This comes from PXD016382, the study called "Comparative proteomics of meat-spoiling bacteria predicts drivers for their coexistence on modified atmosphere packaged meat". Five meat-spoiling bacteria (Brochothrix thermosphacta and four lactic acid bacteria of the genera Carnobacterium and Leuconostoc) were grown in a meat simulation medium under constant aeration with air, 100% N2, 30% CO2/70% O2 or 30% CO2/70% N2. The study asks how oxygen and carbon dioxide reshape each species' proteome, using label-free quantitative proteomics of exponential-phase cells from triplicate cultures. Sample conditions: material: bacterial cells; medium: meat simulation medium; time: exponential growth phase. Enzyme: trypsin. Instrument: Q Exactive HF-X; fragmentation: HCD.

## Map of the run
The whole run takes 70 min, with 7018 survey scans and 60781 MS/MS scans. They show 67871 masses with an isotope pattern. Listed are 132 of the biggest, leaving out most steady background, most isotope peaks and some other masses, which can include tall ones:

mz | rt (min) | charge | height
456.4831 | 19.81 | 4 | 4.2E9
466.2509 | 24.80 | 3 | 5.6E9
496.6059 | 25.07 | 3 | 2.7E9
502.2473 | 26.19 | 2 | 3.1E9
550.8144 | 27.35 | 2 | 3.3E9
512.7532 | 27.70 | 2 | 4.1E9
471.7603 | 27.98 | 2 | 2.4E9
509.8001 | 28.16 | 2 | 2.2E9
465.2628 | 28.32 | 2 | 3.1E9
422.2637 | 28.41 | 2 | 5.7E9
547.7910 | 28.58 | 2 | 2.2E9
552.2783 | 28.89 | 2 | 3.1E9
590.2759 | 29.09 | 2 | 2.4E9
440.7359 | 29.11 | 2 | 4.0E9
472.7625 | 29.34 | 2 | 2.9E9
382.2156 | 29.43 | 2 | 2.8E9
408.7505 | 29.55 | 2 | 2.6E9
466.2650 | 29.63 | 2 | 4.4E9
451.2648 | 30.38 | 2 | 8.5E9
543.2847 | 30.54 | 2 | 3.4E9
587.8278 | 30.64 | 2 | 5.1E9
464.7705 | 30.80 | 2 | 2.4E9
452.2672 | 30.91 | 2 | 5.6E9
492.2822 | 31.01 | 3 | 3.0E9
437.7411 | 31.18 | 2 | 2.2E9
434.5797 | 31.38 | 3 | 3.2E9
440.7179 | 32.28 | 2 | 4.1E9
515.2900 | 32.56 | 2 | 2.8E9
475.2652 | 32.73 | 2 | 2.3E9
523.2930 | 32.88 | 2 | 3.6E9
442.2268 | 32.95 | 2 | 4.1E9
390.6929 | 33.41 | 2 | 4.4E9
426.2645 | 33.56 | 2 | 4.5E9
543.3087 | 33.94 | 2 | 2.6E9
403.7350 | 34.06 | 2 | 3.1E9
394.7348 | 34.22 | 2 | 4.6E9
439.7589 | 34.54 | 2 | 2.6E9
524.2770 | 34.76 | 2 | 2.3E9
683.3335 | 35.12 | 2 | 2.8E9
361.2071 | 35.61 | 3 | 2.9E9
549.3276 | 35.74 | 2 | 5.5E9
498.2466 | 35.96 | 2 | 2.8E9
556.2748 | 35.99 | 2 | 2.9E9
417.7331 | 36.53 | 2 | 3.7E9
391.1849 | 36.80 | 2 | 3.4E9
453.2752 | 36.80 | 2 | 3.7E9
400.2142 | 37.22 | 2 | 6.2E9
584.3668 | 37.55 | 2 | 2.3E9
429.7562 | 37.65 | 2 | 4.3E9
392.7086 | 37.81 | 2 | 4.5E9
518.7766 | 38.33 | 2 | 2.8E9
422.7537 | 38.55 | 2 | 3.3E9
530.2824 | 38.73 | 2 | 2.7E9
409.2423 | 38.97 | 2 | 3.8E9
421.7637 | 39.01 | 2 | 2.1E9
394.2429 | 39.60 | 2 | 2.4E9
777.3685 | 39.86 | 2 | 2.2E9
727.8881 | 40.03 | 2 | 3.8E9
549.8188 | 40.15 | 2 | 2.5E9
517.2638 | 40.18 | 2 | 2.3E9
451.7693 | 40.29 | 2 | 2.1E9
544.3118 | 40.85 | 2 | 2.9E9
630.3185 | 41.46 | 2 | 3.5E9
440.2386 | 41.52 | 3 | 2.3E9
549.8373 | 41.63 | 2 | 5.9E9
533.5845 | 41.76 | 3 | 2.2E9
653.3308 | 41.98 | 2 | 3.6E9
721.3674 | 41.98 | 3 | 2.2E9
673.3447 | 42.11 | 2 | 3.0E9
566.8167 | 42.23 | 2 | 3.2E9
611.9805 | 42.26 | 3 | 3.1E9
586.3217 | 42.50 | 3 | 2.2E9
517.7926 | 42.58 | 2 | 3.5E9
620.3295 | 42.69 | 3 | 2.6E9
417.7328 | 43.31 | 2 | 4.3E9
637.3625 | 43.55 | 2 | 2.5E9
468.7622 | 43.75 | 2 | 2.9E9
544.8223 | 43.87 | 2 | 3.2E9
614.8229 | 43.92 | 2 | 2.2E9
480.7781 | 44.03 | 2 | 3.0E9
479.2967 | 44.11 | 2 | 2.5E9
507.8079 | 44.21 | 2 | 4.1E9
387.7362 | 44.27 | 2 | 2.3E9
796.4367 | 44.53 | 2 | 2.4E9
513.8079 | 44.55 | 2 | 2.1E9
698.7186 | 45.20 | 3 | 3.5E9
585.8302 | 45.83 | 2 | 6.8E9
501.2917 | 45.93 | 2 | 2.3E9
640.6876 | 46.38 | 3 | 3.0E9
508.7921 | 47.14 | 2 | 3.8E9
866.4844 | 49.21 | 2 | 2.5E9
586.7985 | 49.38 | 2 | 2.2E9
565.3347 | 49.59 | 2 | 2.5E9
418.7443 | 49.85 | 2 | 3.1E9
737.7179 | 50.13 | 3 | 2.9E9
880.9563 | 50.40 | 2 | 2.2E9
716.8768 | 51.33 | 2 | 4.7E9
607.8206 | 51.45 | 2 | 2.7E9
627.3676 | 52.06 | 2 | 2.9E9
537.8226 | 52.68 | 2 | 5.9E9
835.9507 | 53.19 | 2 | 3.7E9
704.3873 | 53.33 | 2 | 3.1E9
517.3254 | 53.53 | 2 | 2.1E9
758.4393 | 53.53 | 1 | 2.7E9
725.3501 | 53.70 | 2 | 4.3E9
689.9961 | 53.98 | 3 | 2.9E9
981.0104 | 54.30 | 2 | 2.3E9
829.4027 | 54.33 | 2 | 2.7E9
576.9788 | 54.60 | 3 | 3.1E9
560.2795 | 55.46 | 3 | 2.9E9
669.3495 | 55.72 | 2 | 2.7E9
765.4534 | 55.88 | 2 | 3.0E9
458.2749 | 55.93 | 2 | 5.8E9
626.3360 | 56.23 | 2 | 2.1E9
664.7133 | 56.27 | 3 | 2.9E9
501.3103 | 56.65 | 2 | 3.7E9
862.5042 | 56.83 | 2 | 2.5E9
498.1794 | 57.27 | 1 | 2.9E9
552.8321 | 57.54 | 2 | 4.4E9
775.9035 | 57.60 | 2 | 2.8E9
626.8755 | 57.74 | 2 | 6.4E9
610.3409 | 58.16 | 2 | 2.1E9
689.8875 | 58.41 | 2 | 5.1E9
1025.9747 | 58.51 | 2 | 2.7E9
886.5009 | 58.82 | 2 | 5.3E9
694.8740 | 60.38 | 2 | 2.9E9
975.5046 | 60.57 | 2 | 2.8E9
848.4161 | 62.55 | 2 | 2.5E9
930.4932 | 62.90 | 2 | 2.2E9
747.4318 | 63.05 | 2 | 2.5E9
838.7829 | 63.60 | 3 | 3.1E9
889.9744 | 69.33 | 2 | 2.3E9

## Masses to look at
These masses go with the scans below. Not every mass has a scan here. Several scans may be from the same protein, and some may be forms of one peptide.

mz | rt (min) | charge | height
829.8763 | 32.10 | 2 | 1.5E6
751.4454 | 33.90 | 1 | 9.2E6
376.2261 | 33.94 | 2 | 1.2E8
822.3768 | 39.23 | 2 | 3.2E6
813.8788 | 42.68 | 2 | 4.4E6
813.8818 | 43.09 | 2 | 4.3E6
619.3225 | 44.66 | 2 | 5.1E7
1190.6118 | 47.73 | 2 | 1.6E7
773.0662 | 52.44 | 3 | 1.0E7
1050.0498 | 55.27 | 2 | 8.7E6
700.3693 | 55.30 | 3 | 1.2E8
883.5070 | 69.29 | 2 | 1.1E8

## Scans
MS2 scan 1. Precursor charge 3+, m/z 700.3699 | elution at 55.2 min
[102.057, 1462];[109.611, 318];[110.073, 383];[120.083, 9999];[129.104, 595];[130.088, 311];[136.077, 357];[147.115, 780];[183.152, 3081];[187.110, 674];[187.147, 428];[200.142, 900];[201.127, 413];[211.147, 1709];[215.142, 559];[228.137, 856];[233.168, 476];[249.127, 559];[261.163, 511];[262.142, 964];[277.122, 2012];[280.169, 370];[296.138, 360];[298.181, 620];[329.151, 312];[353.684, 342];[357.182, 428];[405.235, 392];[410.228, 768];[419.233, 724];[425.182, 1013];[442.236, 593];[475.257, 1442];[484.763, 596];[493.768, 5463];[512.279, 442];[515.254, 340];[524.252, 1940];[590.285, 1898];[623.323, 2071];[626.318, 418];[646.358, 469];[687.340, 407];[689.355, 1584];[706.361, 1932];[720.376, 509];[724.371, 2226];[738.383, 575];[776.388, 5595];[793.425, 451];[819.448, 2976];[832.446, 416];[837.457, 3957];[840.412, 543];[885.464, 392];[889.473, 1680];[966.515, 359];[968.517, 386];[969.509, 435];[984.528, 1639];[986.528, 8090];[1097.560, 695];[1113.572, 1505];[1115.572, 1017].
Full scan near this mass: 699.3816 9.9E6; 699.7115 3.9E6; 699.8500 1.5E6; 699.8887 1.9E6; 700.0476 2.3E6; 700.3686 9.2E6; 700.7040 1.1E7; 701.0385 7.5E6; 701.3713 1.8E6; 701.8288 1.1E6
Ions assigned: 147.115 -> y1 +K | 262.142 -> y2 +D | 475.257 -> y4 +NV | 590.285 -> y5 +D | 689.355 -> y6 +V | 776.388 -> y7 +S | 889.473 -> y8 +L | 986.528 -> y9 +P | 493.768 -> y9²⁺ | 1115.572 -> y10 +E | 296.138 -> b3 +TGH | 425.182 -> b4 +E | 524.252 -> b5 +V | 623.323 -> b6 +V | 724.371 -> b7 +T | 837.457 -> b8 +L | 419.233 -> b8²⁺ | 984.528 -> b9 +F | 1113.572 -> b10 +E | 129.104 -> y1-H2O | 130.088 -> y1-NH3 | 968.517 -> y9-H2O | 969.509 -> y9-NH3 | 484.763 -> y9-H2O²⁺ | 1097.560 -> y10-H2O | 706.361 -> b7-H2O | 353.684 -> b7-H2O²⁺ | 819.448 -> b8-H2O | 410.228 -> b8-H2O²⁺ | 966.515 -> b9-H2O | 183.152 -> internal PL-CO | 187.110 -> internal SV | 187.147 -> internal TL-CO | 201.127 -> internal VT | 211.147 -> internal PL | 215.142 -> internal TL | 233.168 -> internal LF-CO | 249.127 -> internal FE-CO | 261.163 -> internal LF | 277.122 -> internal FE | 280.169 -> internal PLS-H2O | 298.181 -> internal PLS | 329.151 -> internal VDN | 512.279 -> internal PLSVD | 626.318 -> internal PLSVDN | 102.057 -> imm. E | 110.073 -> imm. H | 120.083 -> imm. F
Proposed sequence: TGHEVVTLFEPLSVDNVDK, 99%
Source protein: D-2-hydroxyacid dehydrogenase (KII88_04750, A0AB35FYS9)

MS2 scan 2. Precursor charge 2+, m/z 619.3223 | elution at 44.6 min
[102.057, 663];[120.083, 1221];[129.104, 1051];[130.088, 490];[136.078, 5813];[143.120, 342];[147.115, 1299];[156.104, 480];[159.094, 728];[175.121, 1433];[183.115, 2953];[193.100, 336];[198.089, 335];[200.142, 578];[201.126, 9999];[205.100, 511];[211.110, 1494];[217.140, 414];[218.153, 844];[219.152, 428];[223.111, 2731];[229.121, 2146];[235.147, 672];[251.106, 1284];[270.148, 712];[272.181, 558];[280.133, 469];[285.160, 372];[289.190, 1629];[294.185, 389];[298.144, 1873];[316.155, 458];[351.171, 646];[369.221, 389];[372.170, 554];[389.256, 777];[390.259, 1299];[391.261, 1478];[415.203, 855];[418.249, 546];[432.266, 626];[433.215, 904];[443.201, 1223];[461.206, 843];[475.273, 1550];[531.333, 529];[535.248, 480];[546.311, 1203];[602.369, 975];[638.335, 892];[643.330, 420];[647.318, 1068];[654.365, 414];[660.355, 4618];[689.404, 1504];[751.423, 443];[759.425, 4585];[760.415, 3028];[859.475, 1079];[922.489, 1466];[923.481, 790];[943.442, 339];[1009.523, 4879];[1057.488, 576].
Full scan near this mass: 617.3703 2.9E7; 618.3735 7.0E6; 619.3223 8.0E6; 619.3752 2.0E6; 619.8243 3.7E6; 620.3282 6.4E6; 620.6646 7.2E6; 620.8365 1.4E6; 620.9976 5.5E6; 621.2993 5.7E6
Ions assigned: 147.115 -> y1 +K | 218.153 -> y2 +A | 289.190 -> y3 +A | 475.273 -> y4 +W | 546.311 -> y5 +A | 660.355 -> y6 +N | 759.425 -> y7 +V | 922.489 -> y8 +Y | 1009.523 -> y9 +S | 229.121 -> b2 +EV | 316.155 -> b3 +S | 129.104 -> y1-H2O | 130.088 -> y1-NH3 | 200.142 -> y2-H2O | 643.330 -> y6-NH3 | 211.110 -> b2-H2O | 298.144 -> b3-H2O | 461.206 -> b4-H2O | 102.057 -> a1 | 201.126 -> a2 | 223.111 -> internal SY-CO | 251.106 -> internal SY | 285.160 -> internal VNA | 372.170 -> internal NAW | 136.078 -> imm. Y | 159.094 -> imm. W
Proposed sequence: EVSYVNAWAAK, 99%
Source protein: D-2-hydroxyacid dehydrogenase (KII88_04750, A0AB35FYS9)

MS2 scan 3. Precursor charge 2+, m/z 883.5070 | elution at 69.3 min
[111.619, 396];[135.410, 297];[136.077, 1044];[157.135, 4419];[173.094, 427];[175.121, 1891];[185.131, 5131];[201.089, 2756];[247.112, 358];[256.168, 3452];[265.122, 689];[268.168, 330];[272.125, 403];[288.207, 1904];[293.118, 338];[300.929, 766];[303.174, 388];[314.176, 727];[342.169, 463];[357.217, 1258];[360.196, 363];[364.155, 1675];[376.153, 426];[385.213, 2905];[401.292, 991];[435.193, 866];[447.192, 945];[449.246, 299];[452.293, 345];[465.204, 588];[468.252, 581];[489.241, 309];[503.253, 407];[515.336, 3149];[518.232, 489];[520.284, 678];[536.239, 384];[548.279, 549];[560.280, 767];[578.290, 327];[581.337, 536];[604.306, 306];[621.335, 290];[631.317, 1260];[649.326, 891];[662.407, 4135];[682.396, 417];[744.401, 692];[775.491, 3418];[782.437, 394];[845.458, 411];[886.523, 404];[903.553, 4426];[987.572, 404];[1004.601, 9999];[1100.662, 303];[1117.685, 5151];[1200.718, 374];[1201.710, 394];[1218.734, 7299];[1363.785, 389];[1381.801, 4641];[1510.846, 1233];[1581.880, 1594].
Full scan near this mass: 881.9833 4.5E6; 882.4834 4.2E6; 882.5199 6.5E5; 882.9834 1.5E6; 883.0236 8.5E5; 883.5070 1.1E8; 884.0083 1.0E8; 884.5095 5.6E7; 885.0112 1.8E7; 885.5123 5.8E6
Ions assigned: 175.121 -> y1 +R | 288.207 -> y2 +L | 401.292 -> y3 +I | 515.336 -> y4 +N | 662.407 -> y5 +F | 775.491 -> y6 +L | 903.553 -> y7 +Q | 1004.601 -> y8 +T | 1117.685 -> y9 +L | 1218.734 -> y10 +T | 1381.801 -> y11 +Y | 1510.846 -> y12 +E | 1581.880 -> y13 +A | 185.131 -> b2 +AI | 256.168 -> b3 +A | 385.213 -> b4 +E | 548.279 -> b5 +Y | 649.326 -> b6 +T | 886.523 -> y7-NH3 | 987.572 -> y8-NH3 | 1100.662 -> y9-NH3 | 1200.718 -> y10-H2O | 1201.710 -> y10-NH3 | 1363.785 -> y11-H2O | 682.396 -> y11-H2O²⁺ | 782.437 -> y13-H2O²⁺ | 631.317 -> b6-H2O | 744.401 -> b7-H2O | 845.458 -> b8-H2O | 157.135 -> a2 | 357.217 -> a4 | 520.284 -> a5 | 621.335 -> a6 | 173.094 -> internal AE-CO | 201.089 -> internal AE | 247.112 -> internal YT-H2O | 265.122 -> internal YT | 293.118 -> internal EY | 314.176 -> internal IAE | 364.155 -> internal AEY | 465.204 -> internal AEYT | 136.077 -> imm. Y
Proposed sequence: AIAEYTLTQLFNILR, 99%
Source protein: D-2-hydroxyacid dehydrogenase (KII88_04750, A0AB35FYS9)

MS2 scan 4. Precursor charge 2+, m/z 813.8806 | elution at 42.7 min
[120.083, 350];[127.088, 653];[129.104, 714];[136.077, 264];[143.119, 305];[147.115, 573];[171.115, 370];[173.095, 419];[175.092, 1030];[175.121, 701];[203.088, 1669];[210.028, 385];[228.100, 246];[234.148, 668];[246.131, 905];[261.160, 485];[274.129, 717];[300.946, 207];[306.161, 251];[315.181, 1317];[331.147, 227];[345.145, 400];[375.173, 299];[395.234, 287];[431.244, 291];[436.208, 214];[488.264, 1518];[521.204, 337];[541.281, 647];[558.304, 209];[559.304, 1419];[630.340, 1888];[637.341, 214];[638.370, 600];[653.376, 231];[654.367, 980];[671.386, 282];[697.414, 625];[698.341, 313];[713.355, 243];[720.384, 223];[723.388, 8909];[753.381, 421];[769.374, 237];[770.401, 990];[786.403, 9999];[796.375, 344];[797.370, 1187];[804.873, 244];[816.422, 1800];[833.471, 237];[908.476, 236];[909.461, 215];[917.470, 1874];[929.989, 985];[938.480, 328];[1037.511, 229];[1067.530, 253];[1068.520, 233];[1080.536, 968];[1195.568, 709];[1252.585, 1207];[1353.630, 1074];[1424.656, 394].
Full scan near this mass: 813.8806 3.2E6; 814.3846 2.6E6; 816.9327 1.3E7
Ions assigned: 175.121 -> y1 +R | 431.244 -> y4 +GQA | 488.264 -> y5 +G | 559.304 -> y6 +A | 630.340 -> y7 +A | 816.422 -> y8 +W | 917.470 -> y9 +T | 1080.536 -> y10 +Y | 1195.568 -> y11 +D | 1252.585 -> y12 +G | 1353.630 -> y13 +T | 203.088 -> b2 +AM | 375.173 -> b4 +AT | 175.092 -> a2 | 246.131 -> a3 | 804.873 -> p-H2O²⁺ | 345.145 -> internal ATGD | 136.077 -> imm. Y
Proposed sequence: AMATGDYTWAAGGQAR, 99%
Source protein: D-2-hydroxyacid dehydrogenase (KII88_04750, A0AB35FYS9)

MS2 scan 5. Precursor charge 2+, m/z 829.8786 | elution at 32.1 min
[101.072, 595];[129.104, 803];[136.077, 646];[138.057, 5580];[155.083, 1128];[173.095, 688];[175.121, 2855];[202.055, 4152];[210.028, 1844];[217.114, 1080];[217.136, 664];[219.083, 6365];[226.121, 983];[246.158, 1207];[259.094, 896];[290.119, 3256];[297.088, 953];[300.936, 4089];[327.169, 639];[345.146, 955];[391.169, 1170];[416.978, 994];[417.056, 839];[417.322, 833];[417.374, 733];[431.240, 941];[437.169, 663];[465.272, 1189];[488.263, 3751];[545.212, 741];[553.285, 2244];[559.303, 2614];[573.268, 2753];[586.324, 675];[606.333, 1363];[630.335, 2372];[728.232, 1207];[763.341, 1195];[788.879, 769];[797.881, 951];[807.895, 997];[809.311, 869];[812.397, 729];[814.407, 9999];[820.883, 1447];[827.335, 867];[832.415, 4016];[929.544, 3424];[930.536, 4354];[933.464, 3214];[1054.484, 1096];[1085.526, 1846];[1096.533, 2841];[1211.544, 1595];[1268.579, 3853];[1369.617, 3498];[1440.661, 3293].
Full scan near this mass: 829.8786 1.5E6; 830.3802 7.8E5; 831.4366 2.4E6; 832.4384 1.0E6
Compared with scan 4, the neutral mass is about 32.00 Da heavier. Shared peaks include scan 4's y1, y4, y5, y6 and y7.
Ions assigned: 175.121 -> y1 +R | 246.158 -> y2 +A | 431.240 -> y4 +GQ | 488.263 -> y5 +G | 559.303 -> y6 +A | 630.335 -> y7 +A | 832.415 -> y8 +W[+15.9949] | 933.464 -> y9 +T | 1096.533 -> y10 +Y | 1211.544 -> y11 +D | 1268.579 -> y12 +G | 1369.617 -> y13 +T | 1440.661 -> y14 +A | 219.083 -> b2 +AM[+15.9949] | 290.119 -> b3 +A | 391.169 -> b4 +T | 827.335 -> b8 | 155.083 -> b2-CH4SO | 226.121 -> b3-CH4SO | 327.169 -> b4-CH4SO | 545.212 -> b6-H2O | 809.311 -> b8-H2O | 173.095 -> internal AT | 345.146 -> internal ATGD | 437.169 -> internal TGDY | 101.072 -> imm. Q | 136.077 -> imm. Y
Proposed sequence: AM[+15.9949]ATGDYTW[+15.9949]AAGGQAR, 90%
Source protein: D-2-hydroxyacid dehydrogenase (KII88_04750, A0AB35FYS9)

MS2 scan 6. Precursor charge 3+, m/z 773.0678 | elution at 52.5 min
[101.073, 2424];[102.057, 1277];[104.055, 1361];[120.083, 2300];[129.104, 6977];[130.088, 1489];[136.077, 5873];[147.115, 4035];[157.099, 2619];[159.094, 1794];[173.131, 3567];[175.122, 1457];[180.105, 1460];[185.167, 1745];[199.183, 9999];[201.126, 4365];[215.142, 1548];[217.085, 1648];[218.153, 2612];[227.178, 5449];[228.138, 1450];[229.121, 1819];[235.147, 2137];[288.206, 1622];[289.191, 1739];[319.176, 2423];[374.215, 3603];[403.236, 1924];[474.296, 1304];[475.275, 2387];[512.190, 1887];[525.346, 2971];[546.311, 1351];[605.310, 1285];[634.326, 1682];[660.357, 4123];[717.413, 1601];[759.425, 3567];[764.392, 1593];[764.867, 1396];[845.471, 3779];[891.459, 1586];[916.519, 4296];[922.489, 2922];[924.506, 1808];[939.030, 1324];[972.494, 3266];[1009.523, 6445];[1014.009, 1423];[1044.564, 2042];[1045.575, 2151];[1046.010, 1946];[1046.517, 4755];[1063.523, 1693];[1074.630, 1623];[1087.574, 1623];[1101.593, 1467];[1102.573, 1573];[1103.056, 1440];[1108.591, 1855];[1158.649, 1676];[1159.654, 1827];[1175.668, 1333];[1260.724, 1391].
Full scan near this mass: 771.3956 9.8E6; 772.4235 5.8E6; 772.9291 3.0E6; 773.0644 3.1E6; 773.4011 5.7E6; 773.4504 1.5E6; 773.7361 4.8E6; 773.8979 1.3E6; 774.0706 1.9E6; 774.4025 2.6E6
Against scan 2, this peptide measures about 1079.55 Da heavier. The peaks in common include scan 2's y2, y3, y4, y5, y6, y7, y8 and y9.
Ions assigned: 147.115 -> y1 +K | 218.153 -> y2 +A | 289.191 -> y3 +A | 475.275 -> y4 +W | 546.311 -> y5 +A | 660.357 -> y6 +N | 759.425 -> y7 +V | 922.489 -> y8 +Y | 1009.523 -> y9 +S | 1108.591 -> y10 +V | 972.494 -> y17²⁺ | 1046.010 -> y18²⁺ +M[+15.9949] | 227.178 -> b2 +IL | 374.215 -> b3 +M[+15.9949] | 129.104 -> y1-H2O | 130.088 -> y1-NH3 | 201.126 -> y2-NH3 | 1014.009 -> y18-CH4SO²⁺ | 1063.523 -> b9-NH3 | 199.183 -> a2 | 229.121 -> internal EV | 512.190 -> internal M[+15.9949]YNS | 102.057 -> imm. E | 104.055 -> imm. M | 136.077 -> imm. Y | 159.094 -> imm. W | 1046.517 -> y18²⁺ M+1
Proposed sequence: ILM[+15.9949]YNSVDKEVSYVNAWAAK, 99%
Source protein: D-2-hydroxyacid dehydrogenase (KII88_04750, A0AB35FYS9)

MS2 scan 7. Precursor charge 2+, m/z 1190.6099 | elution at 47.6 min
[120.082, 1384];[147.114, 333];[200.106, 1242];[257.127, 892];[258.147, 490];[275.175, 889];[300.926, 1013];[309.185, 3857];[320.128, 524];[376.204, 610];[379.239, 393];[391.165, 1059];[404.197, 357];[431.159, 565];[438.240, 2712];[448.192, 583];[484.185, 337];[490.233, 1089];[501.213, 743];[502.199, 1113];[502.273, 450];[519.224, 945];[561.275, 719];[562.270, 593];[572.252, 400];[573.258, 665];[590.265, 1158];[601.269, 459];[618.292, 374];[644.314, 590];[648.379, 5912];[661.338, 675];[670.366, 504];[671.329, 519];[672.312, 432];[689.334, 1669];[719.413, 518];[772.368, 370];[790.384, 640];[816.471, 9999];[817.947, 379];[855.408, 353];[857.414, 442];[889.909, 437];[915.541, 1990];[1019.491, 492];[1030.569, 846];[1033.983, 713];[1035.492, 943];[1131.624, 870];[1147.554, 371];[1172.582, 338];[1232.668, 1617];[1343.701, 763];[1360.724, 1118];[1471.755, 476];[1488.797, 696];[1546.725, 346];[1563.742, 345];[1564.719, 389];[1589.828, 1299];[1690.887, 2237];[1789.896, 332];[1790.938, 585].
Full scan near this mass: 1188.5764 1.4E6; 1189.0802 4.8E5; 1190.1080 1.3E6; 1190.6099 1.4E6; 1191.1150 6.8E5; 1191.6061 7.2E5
Ions assigned: 147.114 -> y1 +K | 275.175 -> y2 +Q | 438.240 -> y3 +Y | 648.379 -> y5 +PI | 719.413 -> y6 +A | 816.471 -> y7 +P | 915.541 -> y8 +V | 1030.569 -> y9 +D | 1131.624 -> y10 +T | 1232.668 -> y11 +T | 1360.724 -> y12 +Q | 1488.797 -> y13 +Q | 1589.828 -> y14 +T | 1690.887 -> y15 +T | 200.106 -> b2 +AQ | 257.127 -> b3 +G | 404.197 -> b4 +F | 519.224 -> b5 +D | 590.265 -> b6 +A | 689.334 -> b7 +V | 790.384 -> b8 +T | 1019.491 -> b10 +TQ | 1147.554 -> b11 +Q | 1563.742 -> b15 | 258.147 -> y2-NH3 | 1343.701 -> y12-NH3 | 1471.755 -> y13-NH3 | 501.213 -> b5-H2O | 502.199 -> b5-NH3 | 572.252 -> b6-H2O | 671.329 -> b7-H2O | 672.312 -> b7-NH3 | 772.368 -> b8-H2O | 1546.725 -> b15-NH3 | 376.204 -> a4 | 562.270 -> a6 | 661.338 -> a7 | 320.128 -> internal GFD | 379.239 -> internal PAPI | 391.165 -> internal GFDA | 448.192 -> internal QGFD | 502.273 -> internal PIYQ | 670.366 -> internal PAPIYQ | 120.082 -> imm. F | 573.258 -> b6-H2O M+1
Proposed sequence: AQGFDAVTTQQTTDVPAPIYQK with an M+1 precursor, 99%
Source protein: D-2-hydroxyacid dehydrogenase (KII88_04750, A0AB35FYS9)

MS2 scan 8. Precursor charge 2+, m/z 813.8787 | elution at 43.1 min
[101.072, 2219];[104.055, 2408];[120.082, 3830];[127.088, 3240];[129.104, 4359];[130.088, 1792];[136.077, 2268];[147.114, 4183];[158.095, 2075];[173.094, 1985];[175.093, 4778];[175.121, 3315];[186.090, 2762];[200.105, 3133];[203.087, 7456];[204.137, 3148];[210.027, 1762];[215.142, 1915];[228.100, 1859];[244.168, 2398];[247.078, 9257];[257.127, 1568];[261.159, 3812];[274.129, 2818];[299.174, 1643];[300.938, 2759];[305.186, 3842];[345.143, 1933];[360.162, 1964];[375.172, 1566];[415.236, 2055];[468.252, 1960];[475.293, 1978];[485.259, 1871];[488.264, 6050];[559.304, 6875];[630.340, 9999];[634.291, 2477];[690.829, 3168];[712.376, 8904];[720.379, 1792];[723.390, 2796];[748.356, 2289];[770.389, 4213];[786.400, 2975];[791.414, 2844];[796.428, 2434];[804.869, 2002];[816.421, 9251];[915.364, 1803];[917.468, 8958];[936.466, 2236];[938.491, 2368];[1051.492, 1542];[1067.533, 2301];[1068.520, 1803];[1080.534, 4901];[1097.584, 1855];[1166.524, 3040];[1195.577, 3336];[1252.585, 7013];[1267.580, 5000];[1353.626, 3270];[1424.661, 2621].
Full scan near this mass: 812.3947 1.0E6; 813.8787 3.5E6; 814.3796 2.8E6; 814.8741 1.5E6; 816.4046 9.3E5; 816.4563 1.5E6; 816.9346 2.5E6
Same precursor as scan 4 and at about the same time. Shared peaks include scan 4's y5, y6, y7, y8, y9, y10, y12 and y13.
Ions assigned: 175.121 -> y1 +R | 488.264 -> y5 | 559.304 -> y6 +A | 630.340 -> y7 +A | 816.421 -> y8 +W | 917.468 -> y9 +T | 1080.534 -> y10 +Y | 1252.585 -> y12 +GD | 1353.626 -> y13 +T | 1424.661 -> y14 +A | 203.087 -> b2 +AM | 375.172 -> b4 +AT | 158.095 -> y1-NH3 | 175.093 -> a2 | 804.869 -> p-H2O²⁺ | 186.090 -> internal AGG | 200.105 -> internal AAG | 257.127 -> internal GQA | 345.143 -> internal ATGD | 101.072 -> imm. Q | 104.055 -> imm. M | 136.077 -> imm. Y
Proposed sequence: AMATGDYTWAAGGQAR, 99%
Source protein: D-2-hydroxyacid dehydrogenase (KII88_04750, A0AB35FYS9)

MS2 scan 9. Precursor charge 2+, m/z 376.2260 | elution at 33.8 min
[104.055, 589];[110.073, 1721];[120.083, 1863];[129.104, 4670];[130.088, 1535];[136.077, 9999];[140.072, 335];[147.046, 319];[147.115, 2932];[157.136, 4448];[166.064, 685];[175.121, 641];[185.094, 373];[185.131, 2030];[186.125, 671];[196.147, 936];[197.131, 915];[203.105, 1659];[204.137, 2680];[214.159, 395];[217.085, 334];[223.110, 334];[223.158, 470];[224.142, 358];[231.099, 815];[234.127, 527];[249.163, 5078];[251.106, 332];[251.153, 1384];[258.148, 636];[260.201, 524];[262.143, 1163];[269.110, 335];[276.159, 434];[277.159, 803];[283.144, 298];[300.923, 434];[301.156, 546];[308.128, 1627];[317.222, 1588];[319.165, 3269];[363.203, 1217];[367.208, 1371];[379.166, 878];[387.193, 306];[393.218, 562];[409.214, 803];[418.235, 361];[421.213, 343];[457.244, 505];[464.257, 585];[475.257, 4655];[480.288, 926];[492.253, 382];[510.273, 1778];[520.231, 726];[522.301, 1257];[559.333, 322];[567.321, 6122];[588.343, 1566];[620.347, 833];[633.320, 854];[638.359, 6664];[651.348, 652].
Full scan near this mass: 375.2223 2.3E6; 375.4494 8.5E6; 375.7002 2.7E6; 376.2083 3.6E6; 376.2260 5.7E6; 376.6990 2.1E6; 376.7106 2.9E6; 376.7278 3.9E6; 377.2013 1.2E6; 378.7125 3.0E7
Ions assigned: 147.115 -> y1 +K | 260.201 -> y2 +I | 317.222 -> y3 +G | 480.288 -> y4 +Y | 567.321 -> y5 +S | 638.359 -> y6 +A | 185.131 -> b2 +LA | 492.253 -> b5 +SYG | 129.104 -> y1-H2O | 130.088 -> y1-NH3 | 620.347 -> y6-H2O | 157.136 -> a2 | 464.257 -> a5 | 223.110 -> internal SY-CO | 251.106 -> internal SY | 308.128 -> internal SYG | 379.166 -> internal ASYG | 421.213 -> internal SYGI | 136.077 -> imm. Y
Proposed sequence: LASYGIK, 99%
Source protein: D-2-hydroxyacid dehydrogenase (KII88_04750, A0AB35FYS9)

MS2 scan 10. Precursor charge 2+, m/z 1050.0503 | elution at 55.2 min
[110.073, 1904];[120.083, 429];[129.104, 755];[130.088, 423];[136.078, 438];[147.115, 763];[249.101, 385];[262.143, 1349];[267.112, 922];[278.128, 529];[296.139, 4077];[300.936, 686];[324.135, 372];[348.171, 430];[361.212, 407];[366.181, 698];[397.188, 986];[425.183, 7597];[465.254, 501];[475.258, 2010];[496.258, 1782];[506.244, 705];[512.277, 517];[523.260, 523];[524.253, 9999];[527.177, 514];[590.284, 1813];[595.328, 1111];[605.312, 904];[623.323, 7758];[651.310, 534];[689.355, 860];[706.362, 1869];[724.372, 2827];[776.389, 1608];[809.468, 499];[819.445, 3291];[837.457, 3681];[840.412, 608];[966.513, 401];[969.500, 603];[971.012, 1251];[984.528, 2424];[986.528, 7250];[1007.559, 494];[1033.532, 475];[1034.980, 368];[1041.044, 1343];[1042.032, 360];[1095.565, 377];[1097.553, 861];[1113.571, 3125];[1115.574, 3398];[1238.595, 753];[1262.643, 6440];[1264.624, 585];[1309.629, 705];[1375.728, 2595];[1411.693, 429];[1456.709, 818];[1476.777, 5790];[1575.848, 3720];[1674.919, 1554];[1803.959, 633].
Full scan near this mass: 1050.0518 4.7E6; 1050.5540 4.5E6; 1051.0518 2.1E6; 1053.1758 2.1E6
Same neutral mass as scan 1, at another charge and at about the same time. Shared peaks include scan 1's y1, y2, y4, y5, y6, y7, y9 and y10.
Ions assigned: 147.115 -> y1 +K | 262.143 -> y2 +D | 361.212 -> y3 +V | 475.258 -> y4 +N | 590.284 -> y5 +D | 689.355 -> y6 +V | 776.389 -> y7 +S | 986.528 -> y9 +PL | 1115.574 -> y10 +E | 1262.643 -> y11 +F | 1375.728 -> y12 +L | 1476.777 -> y13 +T | 1575.848 -> y14 +V | 1674.919 -> y15 +V | 1803.959 -> y16 +E | 971.012 -> y17²⁺ +H | 296.139 -> b3 +TGH | 425.183 -> b4 +E | 524.253 -> b5 +V | 623.323 -> b6 +V | 724.372 -> b7 +T | 837.457 -> b8 +L | 984.528 -> b9 +F | 1113.571 -> b10 +E | 129.104 -> y1-H2O | 130.088 -> y1-NH3 | 969.500 -> y9-NH3 | 1097.553 -> y10-H2O | 278.128 -> b3-H2O | 506.244 -> b5-H2O | 605.312 -> b6-H2O | 706.362 -> b7-H2O | 819.445 -> b8-H2O | 966.513 -> b9-H2O | 1095.565 -> b10-H2O | 397.188 -> a4 | 496.258 -> a5 | 595.328 -> a6 | 1041.044 -> p-H2O²⁺ | 249.101 -> internal HE-H2O | 267.112 -> internal HE | 324.135 -> internal GHE | 348.171 -> internal HEV-H2O | 366.181 -> internal HEV | 465.254 -> internal HEVV | 512.277 -> internal PLSVD | 110.073 -> imm. H | 120.083 -> imm. F
Proposed sequence: TGHEVVTLFEPLSVDNVDK, 99%
Source protein: D-2-hydroxyacid dehydrogenase (KII88_04750, A0AB35FYS9)

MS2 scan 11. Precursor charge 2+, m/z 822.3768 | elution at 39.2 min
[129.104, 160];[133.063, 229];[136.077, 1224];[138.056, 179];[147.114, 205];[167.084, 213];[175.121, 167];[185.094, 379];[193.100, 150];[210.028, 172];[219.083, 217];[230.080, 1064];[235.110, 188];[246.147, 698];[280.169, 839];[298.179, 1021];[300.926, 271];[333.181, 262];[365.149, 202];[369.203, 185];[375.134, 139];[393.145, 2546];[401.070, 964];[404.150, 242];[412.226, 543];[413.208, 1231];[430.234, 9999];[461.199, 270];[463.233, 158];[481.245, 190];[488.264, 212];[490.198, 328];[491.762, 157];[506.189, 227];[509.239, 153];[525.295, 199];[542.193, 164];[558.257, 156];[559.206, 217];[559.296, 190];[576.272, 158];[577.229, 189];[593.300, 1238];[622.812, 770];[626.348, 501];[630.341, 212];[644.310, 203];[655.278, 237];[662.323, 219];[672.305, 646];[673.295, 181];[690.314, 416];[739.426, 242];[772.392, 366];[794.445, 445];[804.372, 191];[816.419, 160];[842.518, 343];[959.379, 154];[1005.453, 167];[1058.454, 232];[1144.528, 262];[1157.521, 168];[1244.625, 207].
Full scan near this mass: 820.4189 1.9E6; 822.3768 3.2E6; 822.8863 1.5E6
Ions assigned: 175.121 -> y1 +R | 488.264 -> y5 | 559.296 -> y6 +A | 630.341 -> y7 +A | 816.419 -> y8 +W | 219.083 -> b2 +AM[+15.9949] | 136.077 -> imm. Y
Proposed sequence: AM[+15.9949]ATGDYTWAAGGQAR with an M+1 precursor, 65%
Source protein: D-2-hydroxyacid dehydrogenase (KII88_04750, A0AB35FYS9), if the peptide is right

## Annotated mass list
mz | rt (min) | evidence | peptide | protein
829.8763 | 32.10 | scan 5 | AM[+15.9949]ATGDYTW[+15.9949]AAGGQAR | D-2-hydroxyacid dehydrogenase (A0AB35FYS9)
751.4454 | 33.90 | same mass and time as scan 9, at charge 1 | LASYGIK | D-2-hydroxyacid dehydrogenase (A0AB35FYS9)
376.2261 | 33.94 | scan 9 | LASYGIK | D-2-hydroxyacid dehydrogenase (A0AB35FYS9)
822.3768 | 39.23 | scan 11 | AM[+15.9949]ATGDYTWAAGGQAR with an M+1 precursor (uncertain) | D-2-hydroxyacid dehydrogenase (A0AB35FYS9), if the peptide is right
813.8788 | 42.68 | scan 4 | AMATGDYTWAAGGQAR | D-2-hydroxyacid dehydrogenase (A0AB35FYS9)
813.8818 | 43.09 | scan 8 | AMATGDYTWAAGGQAR | D-2-hydroxyacid dehydrogenase (A0AB35FYS9)
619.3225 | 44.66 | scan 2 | EVSYVNAWAAK | D-2-hydroxyacid dehydrogenase (A0AB35FYS9)
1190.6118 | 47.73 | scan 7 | AQGFDAVTTQQTTDVPAPIYQK with an M+1 precursor | D-2-hydroxyacid dehydrogenase (A0AB35FYS9)
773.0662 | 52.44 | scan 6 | ILM[+15.9949]YNSVDKEVSYVNAWAAK | D-2-hydroxyacid dehydrogenase (A0AB35FYS9)
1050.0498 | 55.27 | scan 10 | TGHEVVTLFEPLSVDNVDK | D-2-hydroxyacid dehydrogenase (A0AB35FYS9)
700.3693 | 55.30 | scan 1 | TGHEVVTLFEPLSVDNVDK | D-2-hydroxyacid dehydrogenase (A0AB35FYS9)
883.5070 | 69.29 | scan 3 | AIAEYTLTQLFNILR | D-2-hydroxyacid dehydrogenase (A0AB35FYS9)

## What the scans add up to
- Scans 1, 2, 3, 4, 5, 6, 7, 8, 9 and 10: 7 peptides of D-2-hydroxyacid dehydrogenase (KII88_04750, A0AB35FYS9). These scans cover residues 3-70, 104-118 and 126-141 of its 329 residues. Scan 11 may belong here too.